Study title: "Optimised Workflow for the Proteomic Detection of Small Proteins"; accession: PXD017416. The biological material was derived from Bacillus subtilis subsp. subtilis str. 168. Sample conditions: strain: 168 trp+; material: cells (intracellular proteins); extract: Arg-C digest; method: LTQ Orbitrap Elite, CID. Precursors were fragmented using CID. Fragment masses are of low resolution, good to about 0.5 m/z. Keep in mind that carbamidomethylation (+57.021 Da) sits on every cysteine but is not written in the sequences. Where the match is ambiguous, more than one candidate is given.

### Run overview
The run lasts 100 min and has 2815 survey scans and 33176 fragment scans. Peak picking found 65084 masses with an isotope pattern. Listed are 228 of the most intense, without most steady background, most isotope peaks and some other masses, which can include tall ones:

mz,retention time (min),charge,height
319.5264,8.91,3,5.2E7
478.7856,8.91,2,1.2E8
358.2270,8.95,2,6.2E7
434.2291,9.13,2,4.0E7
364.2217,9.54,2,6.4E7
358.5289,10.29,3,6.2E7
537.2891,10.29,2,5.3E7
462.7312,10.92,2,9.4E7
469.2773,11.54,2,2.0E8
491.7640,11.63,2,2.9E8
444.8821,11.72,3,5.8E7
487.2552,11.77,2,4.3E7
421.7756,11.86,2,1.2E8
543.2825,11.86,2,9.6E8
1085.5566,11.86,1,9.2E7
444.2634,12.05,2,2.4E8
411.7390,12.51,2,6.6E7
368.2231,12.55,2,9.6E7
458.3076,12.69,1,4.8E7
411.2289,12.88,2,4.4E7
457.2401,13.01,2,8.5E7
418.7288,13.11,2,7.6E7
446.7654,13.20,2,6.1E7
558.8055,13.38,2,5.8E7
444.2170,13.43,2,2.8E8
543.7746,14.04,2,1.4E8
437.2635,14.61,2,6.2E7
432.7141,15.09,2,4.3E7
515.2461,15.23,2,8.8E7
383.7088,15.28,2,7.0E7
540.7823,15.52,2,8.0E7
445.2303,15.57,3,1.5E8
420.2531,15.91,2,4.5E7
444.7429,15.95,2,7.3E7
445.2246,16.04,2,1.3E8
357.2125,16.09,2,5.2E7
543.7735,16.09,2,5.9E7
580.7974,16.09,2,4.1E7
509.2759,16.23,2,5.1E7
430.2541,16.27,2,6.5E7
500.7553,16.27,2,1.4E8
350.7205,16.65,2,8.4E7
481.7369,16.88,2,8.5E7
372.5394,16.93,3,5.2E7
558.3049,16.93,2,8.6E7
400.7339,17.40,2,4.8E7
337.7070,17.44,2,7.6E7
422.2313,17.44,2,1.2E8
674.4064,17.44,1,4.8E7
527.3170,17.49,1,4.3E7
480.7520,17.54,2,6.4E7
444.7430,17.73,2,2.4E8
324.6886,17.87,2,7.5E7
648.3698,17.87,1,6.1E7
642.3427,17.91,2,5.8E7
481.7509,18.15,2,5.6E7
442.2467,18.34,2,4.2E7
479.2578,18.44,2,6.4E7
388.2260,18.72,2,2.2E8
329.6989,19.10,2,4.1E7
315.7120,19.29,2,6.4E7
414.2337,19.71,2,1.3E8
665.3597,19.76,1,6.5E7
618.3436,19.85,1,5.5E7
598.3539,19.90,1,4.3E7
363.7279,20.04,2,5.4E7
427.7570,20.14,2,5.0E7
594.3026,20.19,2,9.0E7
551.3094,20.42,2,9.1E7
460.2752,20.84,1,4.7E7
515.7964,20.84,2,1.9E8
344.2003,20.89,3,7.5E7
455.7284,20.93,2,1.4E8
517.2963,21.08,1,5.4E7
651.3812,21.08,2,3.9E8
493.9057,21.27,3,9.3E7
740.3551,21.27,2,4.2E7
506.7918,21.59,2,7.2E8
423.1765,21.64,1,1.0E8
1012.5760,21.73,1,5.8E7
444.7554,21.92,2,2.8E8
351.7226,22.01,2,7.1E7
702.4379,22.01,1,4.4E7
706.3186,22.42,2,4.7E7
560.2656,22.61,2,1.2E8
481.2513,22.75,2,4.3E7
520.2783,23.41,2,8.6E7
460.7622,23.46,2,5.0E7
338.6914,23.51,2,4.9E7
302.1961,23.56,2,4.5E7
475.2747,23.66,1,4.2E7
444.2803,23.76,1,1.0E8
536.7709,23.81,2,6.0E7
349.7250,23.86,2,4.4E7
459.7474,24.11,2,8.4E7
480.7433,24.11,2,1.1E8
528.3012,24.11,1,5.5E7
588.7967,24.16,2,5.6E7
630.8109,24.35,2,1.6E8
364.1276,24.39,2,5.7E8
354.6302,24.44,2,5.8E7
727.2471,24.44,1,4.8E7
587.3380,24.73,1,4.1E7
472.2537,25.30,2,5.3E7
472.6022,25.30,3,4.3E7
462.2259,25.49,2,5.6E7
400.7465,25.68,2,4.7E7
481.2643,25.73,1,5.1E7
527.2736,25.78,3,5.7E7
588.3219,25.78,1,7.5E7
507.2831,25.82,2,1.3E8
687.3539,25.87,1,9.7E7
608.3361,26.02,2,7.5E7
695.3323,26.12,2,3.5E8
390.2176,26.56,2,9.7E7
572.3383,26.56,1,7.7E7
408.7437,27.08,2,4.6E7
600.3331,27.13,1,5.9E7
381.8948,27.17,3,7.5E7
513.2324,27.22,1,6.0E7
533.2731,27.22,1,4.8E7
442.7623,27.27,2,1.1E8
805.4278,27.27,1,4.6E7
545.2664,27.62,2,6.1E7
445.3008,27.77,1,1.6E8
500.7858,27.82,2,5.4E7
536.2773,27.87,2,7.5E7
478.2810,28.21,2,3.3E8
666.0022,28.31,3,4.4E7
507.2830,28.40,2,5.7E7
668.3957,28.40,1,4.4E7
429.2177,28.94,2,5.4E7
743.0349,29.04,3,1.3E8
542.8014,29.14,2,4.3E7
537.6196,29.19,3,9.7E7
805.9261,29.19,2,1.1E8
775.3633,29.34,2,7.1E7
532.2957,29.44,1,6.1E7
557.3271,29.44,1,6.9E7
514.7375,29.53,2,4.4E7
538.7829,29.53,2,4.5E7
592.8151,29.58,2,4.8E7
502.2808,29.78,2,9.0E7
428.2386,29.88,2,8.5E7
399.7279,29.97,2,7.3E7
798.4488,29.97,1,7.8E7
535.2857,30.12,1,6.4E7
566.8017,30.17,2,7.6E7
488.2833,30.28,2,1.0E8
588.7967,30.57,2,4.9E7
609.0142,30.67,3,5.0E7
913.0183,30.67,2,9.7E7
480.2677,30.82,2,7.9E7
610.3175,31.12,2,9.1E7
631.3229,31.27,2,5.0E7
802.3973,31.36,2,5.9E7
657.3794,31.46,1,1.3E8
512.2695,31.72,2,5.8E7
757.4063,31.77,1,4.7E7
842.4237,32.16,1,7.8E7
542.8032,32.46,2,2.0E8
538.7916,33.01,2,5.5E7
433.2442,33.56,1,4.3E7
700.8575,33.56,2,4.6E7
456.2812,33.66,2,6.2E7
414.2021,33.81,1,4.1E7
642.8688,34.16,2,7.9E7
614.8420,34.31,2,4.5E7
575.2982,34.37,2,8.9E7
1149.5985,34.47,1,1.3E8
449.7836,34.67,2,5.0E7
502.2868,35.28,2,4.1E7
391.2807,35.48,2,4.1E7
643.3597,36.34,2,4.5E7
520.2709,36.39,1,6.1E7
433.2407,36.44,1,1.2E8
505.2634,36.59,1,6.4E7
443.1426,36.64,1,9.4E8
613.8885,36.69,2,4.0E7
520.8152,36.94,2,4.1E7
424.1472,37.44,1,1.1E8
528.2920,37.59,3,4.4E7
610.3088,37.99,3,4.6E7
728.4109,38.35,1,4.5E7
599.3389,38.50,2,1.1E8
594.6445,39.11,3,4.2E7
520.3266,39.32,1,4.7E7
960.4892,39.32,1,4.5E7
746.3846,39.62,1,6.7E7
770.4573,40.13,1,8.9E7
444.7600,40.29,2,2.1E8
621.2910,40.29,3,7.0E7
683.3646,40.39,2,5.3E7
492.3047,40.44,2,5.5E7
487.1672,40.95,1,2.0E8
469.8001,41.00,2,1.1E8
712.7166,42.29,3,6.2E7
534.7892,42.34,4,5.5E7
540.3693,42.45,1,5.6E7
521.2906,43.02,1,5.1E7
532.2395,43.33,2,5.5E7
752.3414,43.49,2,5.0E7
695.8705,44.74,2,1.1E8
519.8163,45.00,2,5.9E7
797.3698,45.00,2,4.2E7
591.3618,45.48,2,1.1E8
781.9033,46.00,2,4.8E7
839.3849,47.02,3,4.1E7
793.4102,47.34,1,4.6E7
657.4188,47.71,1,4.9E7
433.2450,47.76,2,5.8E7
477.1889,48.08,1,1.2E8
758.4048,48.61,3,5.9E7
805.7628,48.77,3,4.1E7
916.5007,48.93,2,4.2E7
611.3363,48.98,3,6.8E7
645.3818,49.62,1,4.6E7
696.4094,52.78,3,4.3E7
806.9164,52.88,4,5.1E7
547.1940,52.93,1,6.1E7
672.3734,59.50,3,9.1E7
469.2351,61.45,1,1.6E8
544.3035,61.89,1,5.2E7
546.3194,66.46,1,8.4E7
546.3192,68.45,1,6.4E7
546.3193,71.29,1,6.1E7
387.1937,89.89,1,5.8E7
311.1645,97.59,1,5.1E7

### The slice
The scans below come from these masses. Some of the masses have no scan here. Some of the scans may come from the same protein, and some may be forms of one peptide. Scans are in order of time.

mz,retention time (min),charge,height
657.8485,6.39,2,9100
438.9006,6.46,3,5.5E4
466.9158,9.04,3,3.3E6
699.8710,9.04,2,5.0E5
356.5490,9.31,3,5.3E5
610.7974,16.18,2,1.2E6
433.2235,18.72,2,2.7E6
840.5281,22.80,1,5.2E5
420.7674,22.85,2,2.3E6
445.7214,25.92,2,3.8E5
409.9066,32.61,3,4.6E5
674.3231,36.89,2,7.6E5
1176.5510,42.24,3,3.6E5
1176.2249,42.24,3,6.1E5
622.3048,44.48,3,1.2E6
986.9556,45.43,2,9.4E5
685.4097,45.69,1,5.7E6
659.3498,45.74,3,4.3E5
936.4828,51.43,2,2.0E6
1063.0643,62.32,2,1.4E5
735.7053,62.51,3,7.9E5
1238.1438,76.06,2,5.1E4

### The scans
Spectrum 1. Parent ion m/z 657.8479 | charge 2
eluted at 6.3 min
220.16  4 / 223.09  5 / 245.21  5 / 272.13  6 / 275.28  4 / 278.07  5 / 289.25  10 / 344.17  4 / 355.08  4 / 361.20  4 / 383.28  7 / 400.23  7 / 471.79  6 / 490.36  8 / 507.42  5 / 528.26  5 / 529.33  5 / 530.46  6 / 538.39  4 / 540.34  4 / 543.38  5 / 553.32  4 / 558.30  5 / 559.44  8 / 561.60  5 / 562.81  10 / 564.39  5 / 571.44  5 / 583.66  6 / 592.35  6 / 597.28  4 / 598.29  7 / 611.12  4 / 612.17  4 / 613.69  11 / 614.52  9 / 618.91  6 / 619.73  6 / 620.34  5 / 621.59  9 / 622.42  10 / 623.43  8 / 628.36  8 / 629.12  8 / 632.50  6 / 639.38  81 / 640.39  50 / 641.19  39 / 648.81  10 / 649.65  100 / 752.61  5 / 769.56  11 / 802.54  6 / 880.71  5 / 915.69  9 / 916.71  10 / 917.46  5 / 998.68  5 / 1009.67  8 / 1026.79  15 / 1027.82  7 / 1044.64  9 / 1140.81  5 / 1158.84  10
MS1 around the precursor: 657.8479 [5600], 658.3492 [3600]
Marked peaks:
289.25 → y2
802.54 → y6
915.69 → y7
1044.64 → y8
1158.84 → y9
769.56 → b6
1026.79 → b8
528.26 → y4-H2O
383.28 → b3-NH3
752.61 → b6-NH3
880.71 → b7-NH3
1009.67 → b8-NH3
998.68 → a8
648.81 → parent-H2O++
1027.82 → b8 M+1
Likeliest peptide: RNELQKQENR, 0.99
From: Ribonuclease Y (rny, O31774)

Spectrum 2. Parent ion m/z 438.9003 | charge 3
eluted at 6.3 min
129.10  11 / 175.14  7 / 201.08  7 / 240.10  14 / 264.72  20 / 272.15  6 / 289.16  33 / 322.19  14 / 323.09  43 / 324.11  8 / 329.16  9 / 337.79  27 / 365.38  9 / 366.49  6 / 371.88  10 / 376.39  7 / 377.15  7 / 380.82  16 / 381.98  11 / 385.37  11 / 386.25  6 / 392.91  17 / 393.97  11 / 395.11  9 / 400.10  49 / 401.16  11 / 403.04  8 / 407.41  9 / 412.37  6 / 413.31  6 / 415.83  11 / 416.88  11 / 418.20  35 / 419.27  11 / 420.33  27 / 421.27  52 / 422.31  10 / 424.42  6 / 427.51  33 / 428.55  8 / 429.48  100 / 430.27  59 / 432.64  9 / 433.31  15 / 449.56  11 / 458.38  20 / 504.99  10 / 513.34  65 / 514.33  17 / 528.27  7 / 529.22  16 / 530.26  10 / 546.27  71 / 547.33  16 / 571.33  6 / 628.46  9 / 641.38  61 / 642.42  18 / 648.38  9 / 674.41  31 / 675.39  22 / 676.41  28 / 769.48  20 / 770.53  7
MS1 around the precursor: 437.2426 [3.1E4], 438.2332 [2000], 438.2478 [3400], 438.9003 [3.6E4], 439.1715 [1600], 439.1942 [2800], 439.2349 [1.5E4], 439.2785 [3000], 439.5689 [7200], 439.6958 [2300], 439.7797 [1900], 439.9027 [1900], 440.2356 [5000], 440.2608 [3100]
Marked peaks:
175.14 → y1
289.16 → y2
418.20 → y3
546.27 → y4
674.41 → y5
337.79 → y5++
458.38 → y7++
400.10 → b3
513.34 → b4
641.38 → b5
769.48 → b6
385.37 → b6++
272.15 → y2-NH3
528.27 → y4-H2O
529.22 → y4-NH3
376.39 → b6-H2O++
129.10 → a1
449.56 → b7++ or y7-H2O++
419.27 → y3 M+1
514.33 → b4 M+1
547.33 → y4 M+1
642.42 → b5 M+1
770.53 → b6 M+1
Likeliest peptide: RNELQKQENR, 0.99
From: Ribonuclease Y (rny, O31774)

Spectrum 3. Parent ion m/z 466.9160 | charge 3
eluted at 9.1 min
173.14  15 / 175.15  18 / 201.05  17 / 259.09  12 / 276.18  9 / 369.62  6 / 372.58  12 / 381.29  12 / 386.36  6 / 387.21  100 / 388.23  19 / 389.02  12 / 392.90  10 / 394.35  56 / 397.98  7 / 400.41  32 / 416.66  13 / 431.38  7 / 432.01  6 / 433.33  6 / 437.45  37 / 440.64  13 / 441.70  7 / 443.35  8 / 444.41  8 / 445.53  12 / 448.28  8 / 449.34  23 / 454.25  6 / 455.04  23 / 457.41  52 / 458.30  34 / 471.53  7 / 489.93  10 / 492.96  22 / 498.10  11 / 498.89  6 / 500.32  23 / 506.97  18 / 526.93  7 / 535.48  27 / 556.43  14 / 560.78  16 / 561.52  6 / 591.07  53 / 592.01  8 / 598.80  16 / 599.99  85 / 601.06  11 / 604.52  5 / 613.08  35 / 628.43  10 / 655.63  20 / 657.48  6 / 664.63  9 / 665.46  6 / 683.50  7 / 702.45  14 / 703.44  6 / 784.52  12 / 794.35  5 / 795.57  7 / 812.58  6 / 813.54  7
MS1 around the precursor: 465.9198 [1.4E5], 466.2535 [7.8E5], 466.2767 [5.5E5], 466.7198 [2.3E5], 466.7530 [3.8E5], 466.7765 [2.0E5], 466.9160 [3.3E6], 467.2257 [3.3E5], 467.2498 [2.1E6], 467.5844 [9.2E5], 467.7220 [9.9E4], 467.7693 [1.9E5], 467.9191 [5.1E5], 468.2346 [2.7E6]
Marked peaks:
175.15 → y1
387.21 → y3
500.32 → y4
628.43 → y5
813.54 → y7
471.53 → y8++
535.48 → y9++
599.99 → y10++
400.41 → y10+++
664.63 → y11++
201.05 → b2
657.48 → b6
386.36 → b7++
506.97 → b9++
613.08 → b11++
173.14 → a2
388.23 → y3 M+1
Likeliest peptide: AEEKKANQLPDR, 0.99
From: Oligopeptidase PepF (pepF, O31605)

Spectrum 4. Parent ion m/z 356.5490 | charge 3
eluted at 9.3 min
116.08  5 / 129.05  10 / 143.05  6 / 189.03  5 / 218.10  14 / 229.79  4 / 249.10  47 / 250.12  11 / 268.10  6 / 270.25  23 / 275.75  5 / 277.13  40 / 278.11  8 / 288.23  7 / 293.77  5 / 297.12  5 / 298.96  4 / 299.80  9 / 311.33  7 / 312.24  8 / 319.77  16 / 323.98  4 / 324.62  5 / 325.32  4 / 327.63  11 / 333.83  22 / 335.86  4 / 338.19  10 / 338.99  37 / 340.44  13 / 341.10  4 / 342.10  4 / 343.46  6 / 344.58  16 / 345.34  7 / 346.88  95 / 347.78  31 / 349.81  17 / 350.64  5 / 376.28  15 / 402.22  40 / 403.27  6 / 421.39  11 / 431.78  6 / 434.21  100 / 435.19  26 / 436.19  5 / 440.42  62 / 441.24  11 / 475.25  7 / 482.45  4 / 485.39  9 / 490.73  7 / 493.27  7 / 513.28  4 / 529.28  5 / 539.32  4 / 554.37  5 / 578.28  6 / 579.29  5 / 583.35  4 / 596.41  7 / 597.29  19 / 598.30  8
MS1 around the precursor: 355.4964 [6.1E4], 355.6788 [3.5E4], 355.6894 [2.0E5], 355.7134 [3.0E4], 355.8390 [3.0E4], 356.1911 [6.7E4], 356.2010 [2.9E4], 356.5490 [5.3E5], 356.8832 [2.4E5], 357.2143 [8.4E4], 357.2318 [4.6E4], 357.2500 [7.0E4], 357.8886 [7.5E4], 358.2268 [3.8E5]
Marked peaks:
288.23 → y2
402.22 → y4
539.32 → y5
319.77 → y6++
376.28 → y7++
440.42 → y8++
189.03 → b2
529.28 → b5
333.83 → b6++
270.25 → y5++ or y2-H2O
403.27 → y4 M+1
Likeliest peptide: STKLVHGGLR, 0.99
From: Aerobic glycerol-3-phosphate dehydrogenase (glpD, P18158)

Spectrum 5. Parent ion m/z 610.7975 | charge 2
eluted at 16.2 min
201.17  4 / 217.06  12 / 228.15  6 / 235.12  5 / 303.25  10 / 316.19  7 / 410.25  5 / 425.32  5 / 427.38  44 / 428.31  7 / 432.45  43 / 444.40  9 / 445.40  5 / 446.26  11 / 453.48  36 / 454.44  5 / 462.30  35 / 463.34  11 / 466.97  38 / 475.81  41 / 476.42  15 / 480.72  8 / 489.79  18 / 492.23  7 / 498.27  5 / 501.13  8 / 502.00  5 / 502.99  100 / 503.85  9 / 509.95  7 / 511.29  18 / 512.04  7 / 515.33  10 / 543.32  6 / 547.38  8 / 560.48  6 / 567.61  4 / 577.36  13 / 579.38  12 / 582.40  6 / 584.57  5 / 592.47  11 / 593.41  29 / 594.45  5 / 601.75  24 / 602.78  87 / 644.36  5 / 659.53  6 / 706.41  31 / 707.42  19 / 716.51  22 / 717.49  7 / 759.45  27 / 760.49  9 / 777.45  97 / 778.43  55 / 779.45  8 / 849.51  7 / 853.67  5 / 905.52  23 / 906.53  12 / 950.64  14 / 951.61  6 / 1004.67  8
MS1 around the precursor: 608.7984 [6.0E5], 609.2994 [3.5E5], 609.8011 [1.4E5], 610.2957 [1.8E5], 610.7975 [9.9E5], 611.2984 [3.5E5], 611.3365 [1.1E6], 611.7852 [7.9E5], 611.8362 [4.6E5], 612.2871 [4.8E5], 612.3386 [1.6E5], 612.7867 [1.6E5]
Marked peaks:
462.30 → y3
577.36 → y4
706.41 → y5
777.45 → y6
905.52 → y7
453.48 → y7++
1004.67 → y8
502.99 → y8++
217.06 → b2
316.19 → b3
444.40 → b4
515.33 → b5
644.36 → b6
759.45 → b7
427.38 → b4-NH3
498.27 → b5-NH3
601.75 → parent-H2O++
602.78 → parent-NH3++
428.31 → b4-NH3 M+1
463.34 → y3 M+1
760.49 → b7 M+1
778.43 → y6 M+1
906.53 → y7 M+1
Likeliest peptide: SEVKAEDTWR, 0.99
From: Oligopeptidase PepF (pepF, O31605)

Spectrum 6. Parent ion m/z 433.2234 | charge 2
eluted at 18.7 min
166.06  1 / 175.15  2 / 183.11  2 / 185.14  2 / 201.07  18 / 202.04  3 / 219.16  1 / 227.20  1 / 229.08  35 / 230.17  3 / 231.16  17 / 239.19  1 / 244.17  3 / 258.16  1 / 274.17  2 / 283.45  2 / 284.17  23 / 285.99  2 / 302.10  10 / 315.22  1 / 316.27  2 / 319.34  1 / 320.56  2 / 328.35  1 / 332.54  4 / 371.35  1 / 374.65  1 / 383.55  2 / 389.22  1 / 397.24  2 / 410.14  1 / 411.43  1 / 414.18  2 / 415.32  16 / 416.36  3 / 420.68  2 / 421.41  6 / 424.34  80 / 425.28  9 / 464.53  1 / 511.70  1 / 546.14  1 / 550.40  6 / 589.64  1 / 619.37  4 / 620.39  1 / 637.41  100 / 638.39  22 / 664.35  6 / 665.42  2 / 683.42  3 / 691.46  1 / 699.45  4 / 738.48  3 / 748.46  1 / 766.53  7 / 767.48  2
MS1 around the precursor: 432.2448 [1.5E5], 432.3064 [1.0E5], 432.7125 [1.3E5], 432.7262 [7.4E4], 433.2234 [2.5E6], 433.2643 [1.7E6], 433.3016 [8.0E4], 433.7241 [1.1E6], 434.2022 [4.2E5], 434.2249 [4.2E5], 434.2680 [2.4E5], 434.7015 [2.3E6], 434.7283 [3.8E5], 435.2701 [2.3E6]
Marked peaks:
274.17 → y2
421.41 → y3
550.40 → y4
637.41 → y5
766.53 → y6
229.08 → b2
316.27 → b3
619.37 → y5-H2O
201.07 → a2
424.34 → parent-H2O++
638.39 → y5 M+1
767.48 → y6 M+1
Likeliest peptide: VESEFVR, 0.99
From: Branched-chain-amino-acid aminotransferase 2 (ilvK, P39576)

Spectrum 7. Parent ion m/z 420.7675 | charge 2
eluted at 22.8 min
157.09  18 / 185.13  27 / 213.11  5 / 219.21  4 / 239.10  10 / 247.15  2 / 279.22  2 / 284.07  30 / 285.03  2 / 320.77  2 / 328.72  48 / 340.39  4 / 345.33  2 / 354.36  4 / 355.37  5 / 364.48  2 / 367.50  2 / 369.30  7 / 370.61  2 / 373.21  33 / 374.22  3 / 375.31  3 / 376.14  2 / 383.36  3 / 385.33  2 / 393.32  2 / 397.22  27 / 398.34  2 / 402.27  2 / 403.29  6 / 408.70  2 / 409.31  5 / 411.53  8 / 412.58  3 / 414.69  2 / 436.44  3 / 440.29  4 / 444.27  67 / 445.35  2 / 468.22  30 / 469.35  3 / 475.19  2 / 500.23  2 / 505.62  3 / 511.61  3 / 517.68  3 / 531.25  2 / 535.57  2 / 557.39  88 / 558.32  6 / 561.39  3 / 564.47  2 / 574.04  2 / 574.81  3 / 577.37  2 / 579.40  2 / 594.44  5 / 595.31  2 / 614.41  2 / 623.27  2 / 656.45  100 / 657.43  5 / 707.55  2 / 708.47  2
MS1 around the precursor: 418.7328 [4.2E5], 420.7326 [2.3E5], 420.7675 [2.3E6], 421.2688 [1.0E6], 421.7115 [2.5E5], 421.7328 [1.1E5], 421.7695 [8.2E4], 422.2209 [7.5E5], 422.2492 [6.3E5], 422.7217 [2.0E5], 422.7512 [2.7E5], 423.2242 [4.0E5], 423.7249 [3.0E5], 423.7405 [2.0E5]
Marked peaks:
444.27 → y4
557.39 → y5
656.45 → y6
328.72 → y6++
185.13 → b2
284.07 → b3
397.22 → b4
369.30 → a4
157.09 → y1-H2O or a2
398.34 → b4 M+1
445.35 → y4 M+1
558.32 → y5 M+1
657.43 → y6 M+1
Likeliest peptide: LAVLPTAR, 0.98
From: Uncharacterized protein YlyA (ylyA, Q45478)

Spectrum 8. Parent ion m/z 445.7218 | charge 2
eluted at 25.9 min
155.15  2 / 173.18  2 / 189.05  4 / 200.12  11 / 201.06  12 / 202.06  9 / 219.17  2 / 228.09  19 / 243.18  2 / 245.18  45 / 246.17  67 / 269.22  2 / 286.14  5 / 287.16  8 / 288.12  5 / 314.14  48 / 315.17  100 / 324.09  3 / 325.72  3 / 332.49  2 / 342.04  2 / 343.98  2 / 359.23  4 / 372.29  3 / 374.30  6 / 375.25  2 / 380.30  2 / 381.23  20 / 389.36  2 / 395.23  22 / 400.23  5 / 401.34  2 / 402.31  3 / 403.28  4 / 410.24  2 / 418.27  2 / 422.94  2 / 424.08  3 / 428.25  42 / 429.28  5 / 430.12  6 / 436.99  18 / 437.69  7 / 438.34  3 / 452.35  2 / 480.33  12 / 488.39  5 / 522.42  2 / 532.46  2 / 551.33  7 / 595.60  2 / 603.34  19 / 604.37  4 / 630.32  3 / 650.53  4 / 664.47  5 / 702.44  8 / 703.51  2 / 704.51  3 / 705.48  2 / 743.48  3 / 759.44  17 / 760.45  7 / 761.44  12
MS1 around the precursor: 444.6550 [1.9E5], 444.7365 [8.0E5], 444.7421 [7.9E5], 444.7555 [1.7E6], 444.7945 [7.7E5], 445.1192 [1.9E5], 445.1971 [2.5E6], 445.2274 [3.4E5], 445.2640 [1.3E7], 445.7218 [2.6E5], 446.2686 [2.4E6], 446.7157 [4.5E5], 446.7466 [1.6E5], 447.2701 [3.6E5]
Marked peaks:
359.23 → y3
488.39 → y4
603.34 → y5
702.44 → y6
759.44 → y7
189.05 → b2
403.28 → b4
436.99 → parent-H2O++
604.37 → y5 M+1
703.51 → y6 M+1
760.45 → y7 M+1
Likeliest peptide: MGVDEALR, 0.75; else another sequence or form, 0.25
From: GTPase Obg (obg, P20964), if the peptide is right

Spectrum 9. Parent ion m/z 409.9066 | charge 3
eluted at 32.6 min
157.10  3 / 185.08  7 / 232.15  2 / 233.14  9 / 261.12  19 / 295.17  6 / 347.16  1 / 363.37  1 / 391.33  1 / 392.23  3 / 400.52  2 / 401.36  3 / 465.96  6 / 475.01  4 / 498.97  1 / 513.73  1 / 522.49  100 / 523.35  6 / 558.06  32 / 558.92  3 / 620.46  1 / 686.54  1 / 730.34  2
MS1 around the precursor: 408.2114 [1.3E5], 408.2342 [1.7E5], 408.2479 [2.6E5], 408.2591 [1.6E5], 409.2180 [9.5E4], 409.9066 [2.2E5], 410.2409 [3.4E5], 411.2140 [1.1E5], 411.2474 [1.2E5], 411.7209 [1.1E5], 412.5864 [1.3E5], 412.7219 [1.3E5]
Marked peaks:
475.01 → y4
465.96 → y8++
522.49 → y9++
558.06 → y10++
185.08 → b2
Likeliest peptide: IALDKLVQDGR, 0.99
From: Ribonuclease Y (rny, O31774)

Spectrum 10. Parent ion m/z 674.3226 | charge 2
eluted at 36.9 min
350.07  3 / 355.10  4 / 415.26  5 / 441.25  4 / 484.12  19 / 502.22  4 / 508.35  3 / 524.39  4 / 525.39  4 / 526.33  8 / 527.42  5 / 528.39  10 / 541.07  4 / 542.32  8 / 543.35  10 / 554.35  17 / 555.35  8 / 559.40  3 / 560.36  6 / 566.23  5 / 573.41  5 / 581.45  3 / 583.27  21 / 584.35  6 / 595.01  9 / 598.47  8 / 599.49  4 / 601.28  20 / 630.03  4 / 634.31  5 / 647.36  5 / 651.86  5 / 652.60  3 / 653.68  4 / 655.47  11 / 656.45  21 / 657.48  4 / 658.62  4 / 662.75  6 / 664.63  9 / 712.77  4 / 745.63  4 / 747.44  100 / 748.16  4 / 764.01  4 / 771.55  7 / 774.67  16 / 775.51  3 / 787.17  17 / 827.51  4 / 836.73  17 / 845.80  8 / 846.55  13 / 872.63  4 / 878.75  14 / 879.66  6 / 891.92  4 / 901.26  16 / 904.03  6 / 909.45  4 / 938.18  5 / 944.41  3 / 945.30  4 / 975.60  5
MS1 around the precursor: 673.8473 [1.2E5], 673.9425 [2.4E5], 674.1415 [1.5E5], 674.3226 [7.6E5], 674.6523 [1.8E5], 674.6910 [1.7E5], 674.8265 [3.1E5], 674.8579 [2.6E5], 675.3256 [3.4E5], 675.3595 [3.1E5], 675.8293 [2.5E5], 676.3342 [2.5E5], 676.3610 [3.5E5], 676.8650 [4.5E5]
Marked peaks:
747.44 → y6
846.55 → y7
975.60 → y8
502.22 → b4
601.28 → b5
355.10 → b3-H2O
484.12 → b4-H2O
583.27 → b5-H2O
Likeliest peptide: ENEEVPFNITR, 0.60; else another sequence or form, 0.40
From: GTPase Obg (obg, P20964), if the peptide is right

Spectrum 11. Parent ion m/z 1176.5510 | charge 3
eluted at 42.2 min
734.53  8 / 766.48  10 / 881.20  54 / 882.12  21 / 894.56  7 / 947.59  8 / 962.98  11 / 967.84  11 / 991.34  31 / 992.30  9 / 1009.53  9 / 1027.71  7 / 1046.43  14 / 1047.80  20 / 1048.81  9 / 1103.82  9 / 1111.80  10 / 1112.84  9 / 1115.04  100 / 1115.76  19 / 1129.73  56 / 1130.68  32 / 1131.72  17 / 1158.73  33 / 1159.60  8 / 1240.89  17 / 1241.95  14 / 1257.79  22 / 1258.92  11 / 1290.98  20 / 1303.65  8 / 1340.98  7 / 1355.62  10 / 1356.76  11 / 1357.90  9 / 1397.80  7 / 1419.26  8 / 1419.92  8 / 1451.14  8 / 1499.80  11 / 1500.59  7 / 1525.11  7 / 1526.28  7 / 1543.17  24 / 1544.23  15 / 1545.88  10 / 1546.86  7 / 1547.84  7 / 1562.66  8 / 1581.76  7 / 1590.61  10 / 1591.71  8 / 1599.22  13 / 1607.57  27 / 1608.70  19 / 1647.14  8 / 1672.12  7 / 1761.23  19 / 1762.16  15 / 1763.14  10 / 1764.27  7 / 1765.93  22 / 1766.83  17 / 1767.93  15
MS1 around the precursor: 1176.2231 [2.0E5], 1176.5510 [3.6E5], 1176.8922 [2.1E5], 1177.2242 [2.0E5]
Marked peaks:
734.53 → y8
1129.73 → y12
1257.79 → y13
1356.76 → y14
881.20 → y17++
962.98 → y18++
991.34 → y19++
1047.80 → y20++
1290.98 → y24++
1355.62 → y25++
1419.92 → y26++
1499.80 → y27++
1543.17 → y28++
1672.12 → y30++
1115.04 → y30+++
947.59 → b8
1046.43 → b9
1340.98 → b23++
1562.66 → b28++
1581.76 → b29-H2O++
1130.68 → y12 M+1
1258.92 → y13 M+1
1357.90 → y14 M+1
Likeliest peptide: SPKESCEEVEQ[Deamidated]ELGYPCFVKPANLGSSVGISK picked at isotope +1, 0.40; else SPKESCEEVEQELGYPCFVKPAN[Deamidated]LGSSVGISK picked at isotope +1, 0.35; else SPKESCEEVEQ[Deamidated]ELGYPCFVKPAN[Deamidated]LGSSVGISK, 0.10; else another sequence or form, 0.15
Either deamidation, or the instrument picked a heavier isotope.
From: D-alanine--D-alanine ligase (ddl, P96612)

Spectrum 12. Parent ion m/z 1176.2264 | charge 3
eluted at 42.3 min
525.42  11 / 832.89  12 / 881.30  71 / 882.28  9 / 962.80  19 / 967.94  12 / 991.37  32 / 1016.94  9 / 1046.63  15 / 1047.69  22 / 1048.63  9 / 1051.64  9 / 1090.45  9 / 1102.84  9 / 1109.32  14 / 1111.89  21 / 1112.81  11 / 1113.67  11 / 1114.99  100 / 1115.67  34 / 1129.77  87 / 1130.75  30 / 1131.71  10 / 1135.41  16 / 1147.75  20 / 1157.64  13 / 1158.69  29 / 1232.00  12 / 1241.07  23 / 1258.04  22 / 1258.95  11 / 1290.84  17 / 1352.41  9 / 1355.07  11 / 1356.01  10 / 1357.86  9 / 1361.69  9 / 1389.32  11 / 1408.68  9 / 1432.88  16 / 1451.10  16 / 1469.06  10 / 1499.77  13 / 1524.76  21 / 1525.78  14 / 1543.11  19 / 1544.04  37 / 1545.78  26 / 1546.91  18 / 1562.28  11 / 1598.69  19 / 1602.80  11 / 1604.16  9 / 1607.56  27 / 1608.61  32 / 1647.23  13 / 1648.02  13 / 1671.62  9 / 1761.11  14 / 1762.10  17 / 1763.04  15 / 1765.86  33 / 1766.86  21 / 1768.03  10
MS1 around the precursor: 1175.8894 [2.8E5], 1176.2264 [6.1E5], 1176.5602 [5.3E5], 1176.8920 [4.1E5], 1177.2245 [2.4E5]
Marked peaks:
1130.75 → y12
1357.86 → y14
1762.10 → y17
881.30 → y17++
991.37 → y19++
1290.84 → y24++
1499.77 → y27++
1114.99 → y30+++
1046.63 → b9
1545.78 → b13
1602.80 → b14
1765.86 → b15
1135.41 → b19++
1562.28 → b28++
1113.67 → y12-NH3
1157.64 → b10-H2O
1131.71 → y12 M+1
1546.91 → b13 M+1
1763.04 → y17 M+1
1766.86 → b15 M+1
Likeliest peptide: SPKESCEEVEQELGYPCFVKPAN[Deamidated]LGSSVGISK, 0.80; else another sequence or form, 0.20
From: D-alanine--D-alanine ligase (ddl, P96612), if the peptide is right

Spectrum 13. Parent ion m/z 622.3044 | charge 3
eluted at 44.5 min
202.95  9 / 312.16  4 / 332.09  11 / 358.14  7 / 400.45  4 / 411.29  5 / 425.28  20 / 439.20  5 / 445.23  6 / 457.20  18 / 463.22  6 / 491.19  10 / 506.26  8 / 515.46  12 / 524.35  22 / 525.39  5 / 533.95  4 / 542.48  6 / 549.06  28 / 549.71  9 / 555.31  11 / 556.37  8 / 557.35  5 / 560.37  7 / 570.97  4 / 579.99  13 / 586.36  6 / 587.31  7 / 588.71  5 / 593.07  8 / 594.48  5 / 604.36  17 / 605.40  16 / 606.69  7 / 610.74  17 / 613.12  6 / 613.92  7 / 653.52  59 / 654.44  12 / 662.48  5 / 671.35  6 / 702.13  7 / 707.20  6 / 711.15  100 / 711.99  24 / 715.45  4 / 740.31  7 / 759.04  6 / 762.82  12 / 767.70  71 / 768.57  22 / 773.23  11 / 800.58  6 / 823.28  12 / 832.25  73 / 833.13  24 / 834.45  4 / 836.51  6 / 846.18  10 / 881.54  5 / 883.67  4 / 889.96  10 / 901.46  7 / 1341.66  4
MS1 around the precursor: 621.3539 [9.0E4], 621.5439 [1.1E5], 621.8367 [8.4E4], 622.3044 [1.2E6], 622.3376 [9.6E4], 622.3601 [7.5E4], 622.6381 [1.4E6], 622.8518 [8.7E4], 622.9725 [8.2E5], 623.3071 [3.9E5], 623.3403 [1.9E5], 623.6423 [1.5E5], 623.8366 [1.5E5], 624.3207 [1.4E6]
Marked peaks:
312.16 → y2
425.28 → y3
524.35 → y4
800.58 → y6
901.46 → y7
515.46 → y8++
579.99 → y9++
711.15 → y11++
767.70 → y12++
832.25 → y13++
555.31 → y13+++
202.95 → b2
332.09 → b3
445.23 → b4
560.37 → b5
707.20 → b6
836.51 → b7
1341.66 → b11
671.35 → b11++
846.18 → b14++
570.97 → y9-H2O++
662.48 → b11-H2O++
653.52 → y5 or y10++
823.28 → y13-H2O++ or y13-NH3++
525.39 → y4 M+1
Likeliest peptide: SDELDFEKTFEVIHR, 0.99
From: Glutamate 5-kinase 1 (proB, P39820)

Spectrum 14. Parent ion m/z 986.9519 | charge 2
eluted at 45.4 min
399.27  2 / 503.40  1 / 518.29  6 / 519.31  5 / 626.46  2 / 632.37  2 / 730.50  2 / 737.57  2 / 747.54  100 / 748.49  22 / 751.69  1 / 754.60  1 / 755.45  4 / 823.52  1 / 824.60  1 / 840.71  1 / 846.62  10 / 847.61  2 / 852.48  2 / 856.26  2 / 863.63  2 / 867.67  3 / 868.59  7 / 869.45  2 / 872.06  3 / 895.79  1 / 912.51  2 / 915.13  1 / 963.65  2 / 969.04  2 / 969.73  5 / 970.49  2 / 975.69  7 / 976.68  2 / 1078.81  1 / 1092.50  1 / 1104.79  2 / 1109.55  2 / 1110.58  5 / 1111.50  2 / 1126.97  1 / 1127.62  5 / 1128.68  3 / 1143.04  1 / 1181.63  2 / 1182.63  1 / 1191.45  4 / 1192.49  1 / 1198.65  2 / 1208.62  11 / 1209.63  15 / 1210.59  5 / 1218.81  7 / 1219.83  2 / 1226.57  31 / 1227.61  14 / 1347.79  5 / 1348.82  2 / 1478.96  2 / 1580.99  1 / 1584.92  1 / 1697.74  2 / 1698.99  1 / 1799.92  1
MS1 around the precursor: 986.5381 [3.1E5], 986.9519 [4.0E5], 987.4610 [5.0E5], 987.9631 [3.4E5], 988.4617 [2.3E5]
Marked peaks:
503.40 → y4
747.54 → y6
846.62 → y7
975.69 → y8
1104.79 → y9
1218.81 → y10
1347.79 → y11
872.06 → y14++
755.45 → b6
1127.62 → b9
1226.57 → b10
730.50 → y6-NH3
852.48 → b7-NH3
1109.55 → b9-H2O
1110.58 → b9-NH3
1208.62 → b10-H2O
1209.63 → b10-NH3
1198.65 → a10
748.49 → y6 M+1
847.61 → y7 M+1
976.68 → y8 M+1
1111.50 → b9-NH3 M+1
1128.68 → b9 M+1
1210.59 → b10-NH3 M+1
1219.83 → y10 M+1
1227.61 → b10 M+1
1348.82 → y11 M+1
Likeliest peptide: VMYTMENEEVPFNITR, 0.99
From: GTPase Obg (obg, P20964)

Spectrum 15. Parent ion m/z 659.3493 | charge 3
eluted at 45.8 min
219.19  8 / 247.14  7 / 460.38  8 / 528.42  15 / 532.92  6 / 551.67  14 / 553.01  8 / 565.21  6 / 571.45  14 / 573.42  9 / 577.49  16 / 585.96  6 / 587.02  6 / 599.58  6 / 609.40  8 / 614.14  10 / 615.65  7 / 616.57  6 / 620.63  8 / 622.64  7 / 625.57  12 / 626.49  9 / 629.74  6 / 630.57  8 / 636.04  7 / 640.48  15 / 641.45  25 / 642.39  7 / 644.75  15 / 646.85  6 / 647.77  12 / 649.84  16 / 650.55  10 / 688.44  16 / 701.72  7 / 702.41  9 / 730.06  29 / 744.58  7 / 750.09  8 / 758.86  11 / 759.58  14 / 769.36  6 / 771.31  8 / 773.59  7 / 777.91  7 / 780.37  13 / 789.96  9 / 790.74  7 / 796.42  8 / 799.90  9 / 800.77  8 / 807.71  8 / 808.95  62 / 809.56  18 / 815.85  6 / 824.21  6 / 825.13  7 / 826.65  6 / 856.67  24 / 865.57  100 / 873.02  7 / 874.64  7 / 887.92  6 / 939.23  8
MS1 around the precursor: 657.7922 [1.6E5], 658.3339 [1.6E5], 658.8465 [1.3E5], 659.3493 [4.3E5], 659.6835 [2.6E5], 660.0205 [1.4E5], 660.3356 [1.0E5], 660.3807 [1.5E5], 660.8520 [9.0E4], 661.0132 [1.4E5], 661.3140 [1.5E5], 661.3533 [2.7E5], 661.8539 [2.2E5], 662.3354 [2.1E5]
Marked peaks:
460.38 → y4
573.42 → y5
688.44 → y6
759.58 → y7
730.06 → y14++
780.37 → y15++
808.95 → y16++
865.57 → y17++
577.49 → y17+++
939.23 → y18++
247.14 → b2
553.01 → b11++
609.40 → b12++
702.41 → b14++
758.86 → b15++
873.02 → b17++
856.67 → y17-H2O++
219.19 → a2
Likeliest peptide: VFIGTGSGEQKLADILDGR, 0.99
From: Glutamate 5-kinase 1 (proB, P39820)

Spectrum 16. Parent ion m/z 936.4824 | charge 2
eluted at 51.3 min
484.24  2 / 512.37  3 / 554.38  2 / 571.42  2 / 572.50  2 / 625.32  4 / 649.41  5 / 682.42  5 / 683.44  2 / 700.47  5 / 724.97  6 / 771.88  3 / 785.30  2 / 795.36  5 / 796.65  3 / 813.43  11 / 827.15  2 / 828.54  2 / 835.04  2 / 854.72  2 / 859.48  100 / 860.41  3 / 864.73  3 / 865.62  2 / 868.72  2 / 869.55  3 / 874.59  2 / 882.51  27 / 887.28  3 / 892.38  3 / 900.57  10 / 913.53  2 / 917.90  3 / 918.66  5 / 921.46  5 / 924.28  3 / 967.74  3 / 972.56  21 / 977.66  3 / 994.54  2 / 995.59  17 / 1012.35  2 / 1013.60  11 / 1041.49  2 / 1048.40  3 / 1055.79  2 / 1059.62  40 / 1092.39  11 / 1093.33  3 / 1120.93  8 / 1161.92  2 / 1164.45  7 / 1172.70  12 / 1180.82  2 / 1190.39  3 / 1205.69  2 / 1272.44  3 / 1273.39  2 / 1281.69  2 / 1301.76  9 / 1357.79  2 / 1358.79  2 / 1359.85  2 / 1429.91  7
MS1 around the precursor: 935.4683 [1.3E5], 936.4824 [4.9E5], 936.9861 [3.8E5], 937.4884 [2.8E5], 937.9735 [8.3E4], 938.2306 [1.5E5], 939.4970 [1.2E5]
Marked peaks:
649.41 → y5
859.48 → y7
972.56 → y8
1059.62 → y9
1172.70 → y10
1301.76 → y11
1429.91 → y12
828.54 → y14++
571.42 → b5
700.47 → b6
813.43 → b7
900.57 → b8
1013.60 → b9
554.38 → b5-NH3
682.42 → b6-H2O
882.51 → b8-H2O
995.59 → b9-H2O
1205.69 → b11-H2O
860.41 → y7 M+1
Likeliest peptide: SELIQEISLPLSEEER, 0.99
From: Flagellar protein FliT (fliT, P39740)

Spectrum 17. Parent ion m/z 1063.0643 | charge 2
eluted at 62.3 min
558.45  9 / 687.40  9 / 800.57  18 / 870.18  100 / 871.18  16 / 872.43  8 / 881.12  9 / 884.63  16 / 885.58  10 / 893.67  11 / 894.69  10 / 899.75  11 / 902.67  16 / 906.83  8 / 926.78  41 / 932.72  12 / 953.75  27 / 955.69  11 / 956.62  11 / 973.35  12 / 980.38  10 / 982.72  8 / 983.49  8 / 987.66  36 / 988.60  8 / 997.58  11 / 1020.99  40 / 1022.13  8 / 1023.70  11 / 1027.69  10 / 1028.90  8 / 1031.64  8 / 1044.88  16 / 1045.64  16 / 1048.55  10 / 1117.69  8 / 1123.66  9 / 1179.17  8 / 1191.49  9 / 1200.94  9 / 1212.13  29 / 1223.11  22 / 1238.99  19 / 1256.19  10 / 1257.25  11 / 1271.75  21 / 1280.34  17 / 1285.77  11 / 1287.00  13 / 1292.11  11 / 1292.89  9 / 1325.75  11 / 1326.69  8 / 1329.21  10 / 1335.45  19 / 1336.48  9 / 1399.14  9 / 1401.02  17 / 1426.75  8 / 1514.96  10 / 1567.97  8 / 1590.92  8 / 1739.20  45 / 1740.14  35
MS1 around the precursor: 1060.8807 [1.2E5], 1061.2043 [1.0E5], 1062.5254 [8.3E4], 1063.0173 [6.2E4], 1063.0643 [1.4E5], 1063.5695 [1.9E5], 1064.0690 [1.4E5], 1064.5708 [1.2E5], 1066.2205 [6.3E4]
Marked peaks:
558.45 → y5
687.40 → y6
800.57 → y7
899.75 → y8
1027.69 → y9
1285.77 → y11
1401.02 → y12
1739.20 → y15
870.18 → y15++
926.78 → y16++
1325.75 → b11
1567.97 → b13
1326.69 → b11 M+1
1740.14 → y15 M+1
Likeliest peptide: LCIPQIDEEQVLEGLKQL, 0.99
From: Branched-chain-amino-acid aminotransferase 2 (ilvK, P39576)

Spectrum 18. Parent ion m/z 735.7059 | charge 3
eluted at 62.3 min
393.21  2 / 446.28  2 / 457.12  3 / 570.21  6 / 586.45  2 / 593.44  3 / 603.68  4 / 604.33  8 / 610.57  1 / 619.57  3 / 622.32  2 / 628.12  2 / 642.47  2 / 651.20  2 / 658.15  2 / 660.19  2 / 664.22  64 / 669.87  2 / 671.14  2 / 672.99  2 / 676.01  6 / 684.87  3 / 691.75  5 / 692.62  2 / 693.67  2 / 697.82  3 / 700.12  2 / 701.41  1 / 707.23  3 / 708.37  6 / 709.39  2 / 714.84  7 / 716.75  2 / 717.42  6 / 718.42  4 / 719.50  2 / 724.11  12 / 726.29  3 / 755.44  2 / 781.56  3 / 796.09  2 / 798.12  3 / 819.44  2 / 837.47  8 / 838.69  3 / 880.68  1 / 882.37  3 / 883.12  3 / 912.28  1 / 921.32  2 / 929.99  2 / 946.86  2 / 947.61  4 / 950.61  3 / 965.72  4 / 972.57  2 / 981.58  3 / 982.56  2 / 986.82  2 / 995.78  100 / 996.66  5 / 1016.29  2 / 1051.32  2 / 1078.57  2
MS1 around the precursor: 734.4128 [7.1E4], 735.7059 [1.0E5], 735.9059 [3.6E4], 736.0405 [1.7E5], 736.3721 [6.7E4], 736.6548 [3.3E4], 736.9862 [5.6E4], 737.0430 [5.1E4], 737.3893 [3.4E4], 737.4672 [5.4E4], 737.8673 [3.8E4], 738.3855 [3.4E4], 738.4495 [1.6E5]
Marked peaks:
593.44 → y5
837.47 → y7
950.61 → y8
1078.57 → y9
781.56 → y13++
995.78 → y17++
664.22 → y17+++
684.87 → b12++
965.72 → b17++
1016.29 → b18++
Likeliest peptide: NTPESDELLKQIEDFVATR, 0.99
From: Flagellar protein FliT (fliT, P39740)

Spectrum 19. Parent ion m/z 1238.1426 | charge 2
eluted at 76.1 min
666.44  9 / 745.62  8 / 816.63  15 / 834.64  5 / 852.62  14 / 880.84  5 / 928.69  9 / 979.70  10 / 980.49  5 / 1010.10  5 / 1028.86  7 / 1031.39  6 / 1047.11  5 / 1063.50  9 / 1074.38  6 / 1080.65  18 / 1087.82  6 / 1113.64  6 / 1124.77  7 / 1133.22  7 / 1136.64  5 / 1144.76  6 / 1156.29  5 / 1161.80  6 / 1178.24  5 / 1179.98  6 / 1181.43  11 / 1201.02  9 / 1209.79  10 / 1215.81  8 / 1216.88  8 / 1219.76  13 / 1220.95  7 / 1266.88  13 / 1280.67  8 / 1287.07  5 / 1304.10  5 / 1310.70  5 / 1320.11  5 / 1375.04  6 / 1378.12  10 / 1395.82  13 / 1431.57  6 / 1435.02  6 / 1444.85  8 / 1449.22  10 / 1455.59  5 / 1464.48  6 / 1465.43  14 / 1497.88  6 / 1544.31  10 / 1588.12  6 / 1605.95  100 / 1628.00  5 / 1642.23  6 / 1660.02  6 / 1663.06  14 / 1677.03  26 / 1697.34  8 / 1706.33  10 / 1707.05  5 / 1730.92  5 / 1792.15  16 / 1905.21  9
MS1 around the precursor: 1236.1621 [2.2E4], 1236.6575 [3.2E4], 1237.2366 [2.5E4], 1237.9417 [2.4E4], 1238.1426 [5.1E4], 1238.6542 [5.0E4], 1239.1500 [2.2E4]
Marked peaks:
745.62 → y7
816.63 → y8
979.70 → y9
1266.88 → y12
1395.82 → y13
1605.95 → y15
1677.03 → y16
1792.15 → y17
1905.21 → y18
1209.79 → b11
1730.92 → b16
1161.80 → y11-H2O
666.44 → b6-H2O
852.62 → b8-H2O
1080.65 → y10 or b10
Likeliest peptide: TIDQLLDAPLESVTYAAEDLGIK, 0.99
From: Uncharacterized protein YunC (yunC, O32132)

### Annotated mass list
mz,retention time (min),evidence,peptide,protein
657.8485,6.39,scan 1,RNELQKQENR,rny
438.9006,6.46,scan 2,RNELQKQENR,rny
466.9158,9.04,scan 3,AEEKKANQLPDR,pepF
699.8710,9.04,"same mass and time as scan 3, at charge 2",AEEKKANQLPDR,pepF
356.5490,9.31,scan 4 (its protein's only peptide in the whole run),STKLVHGGLR,glpD (rests on one peptide)
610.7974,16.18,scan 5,SEVKAEDTWR,pepF
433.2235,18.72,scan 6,VESEFVR,ilvK
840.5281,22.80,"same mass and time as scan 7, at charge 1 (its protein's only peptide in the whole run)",LAVLPTAR,ylyA (rests on one peptide)
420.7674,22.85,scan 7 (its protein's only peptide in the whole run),LAVLPTAR,ylyA (rests on one peptide)
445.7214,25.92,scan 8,MGVDEALR (uncertain),"obg, if the peptide is right"
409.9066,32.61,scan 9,IALDKLVQDGR,rny
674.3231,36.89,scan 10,ENEEVPFNITR (uncertain),"obg, if the peptide is right"
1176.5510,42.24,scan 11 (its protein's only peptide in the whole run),SPKESCEEVEQ[Deamidated]ELGYPCFVKPANLGSSVGISK picked at isotope +1 (uncertain),ddl (rests on one peptide)
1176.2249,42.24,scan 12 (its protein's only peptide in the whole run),SPKESCEEVEQELGYPCFVKPAN[Deamidated]LGSSVGISK (uncertain),"ddl, if the peptide is right (rests on one peptide)"
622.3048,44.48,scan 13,SDELDFEKTFEVIHR,proB
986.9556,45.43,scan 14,VMYTMENEEVPFNITR,obg
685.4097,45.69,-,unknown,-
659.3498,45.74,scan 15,VFIGTGSGEQKLADILDGR,proB
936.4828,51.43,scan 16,SELIQEISLPLSEEER,fliT
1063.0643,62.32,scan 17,LCIPQIDEEQVLEGLKQL,ilvK
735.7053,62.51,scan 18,NTPESDELLKQIEDFVATR,fliT
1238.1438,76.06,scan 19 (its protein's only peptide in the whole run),TIDQLLDAPLESVTYAAEDLGIK,yunC (rests on one peptide)

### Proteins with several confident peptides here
- Scans 1, 2 and 9: 2 peptides of Ribonuclease Y (rny, O31774). These scans cover residues 81-90 and 268-278 of its 520 residues.
- Scans 3 and 5: 2 peptides of Oligopeptidase PepF (pepF, O31605). These scans cover residues 63-84 of its 670 residues.
- Scans 6 and 17: 2 peptides of Branched-chain-amino-acid aminotransferase 2 (ilvK, P39576). These scans cover residues 103-120 and 181-187 of its 363 residues.
- Scans 13 and 15: 2 peptides of Glutamate 5-kinase 1 (proB, P39820). These scans cover residues 230-248 and 343-357 of its 365 residues.
- Scans 16 and 18: 2 peptides of Flagellar protein FliT (fliT, P39740). These scans cover residues 20-54 of its 113 residues.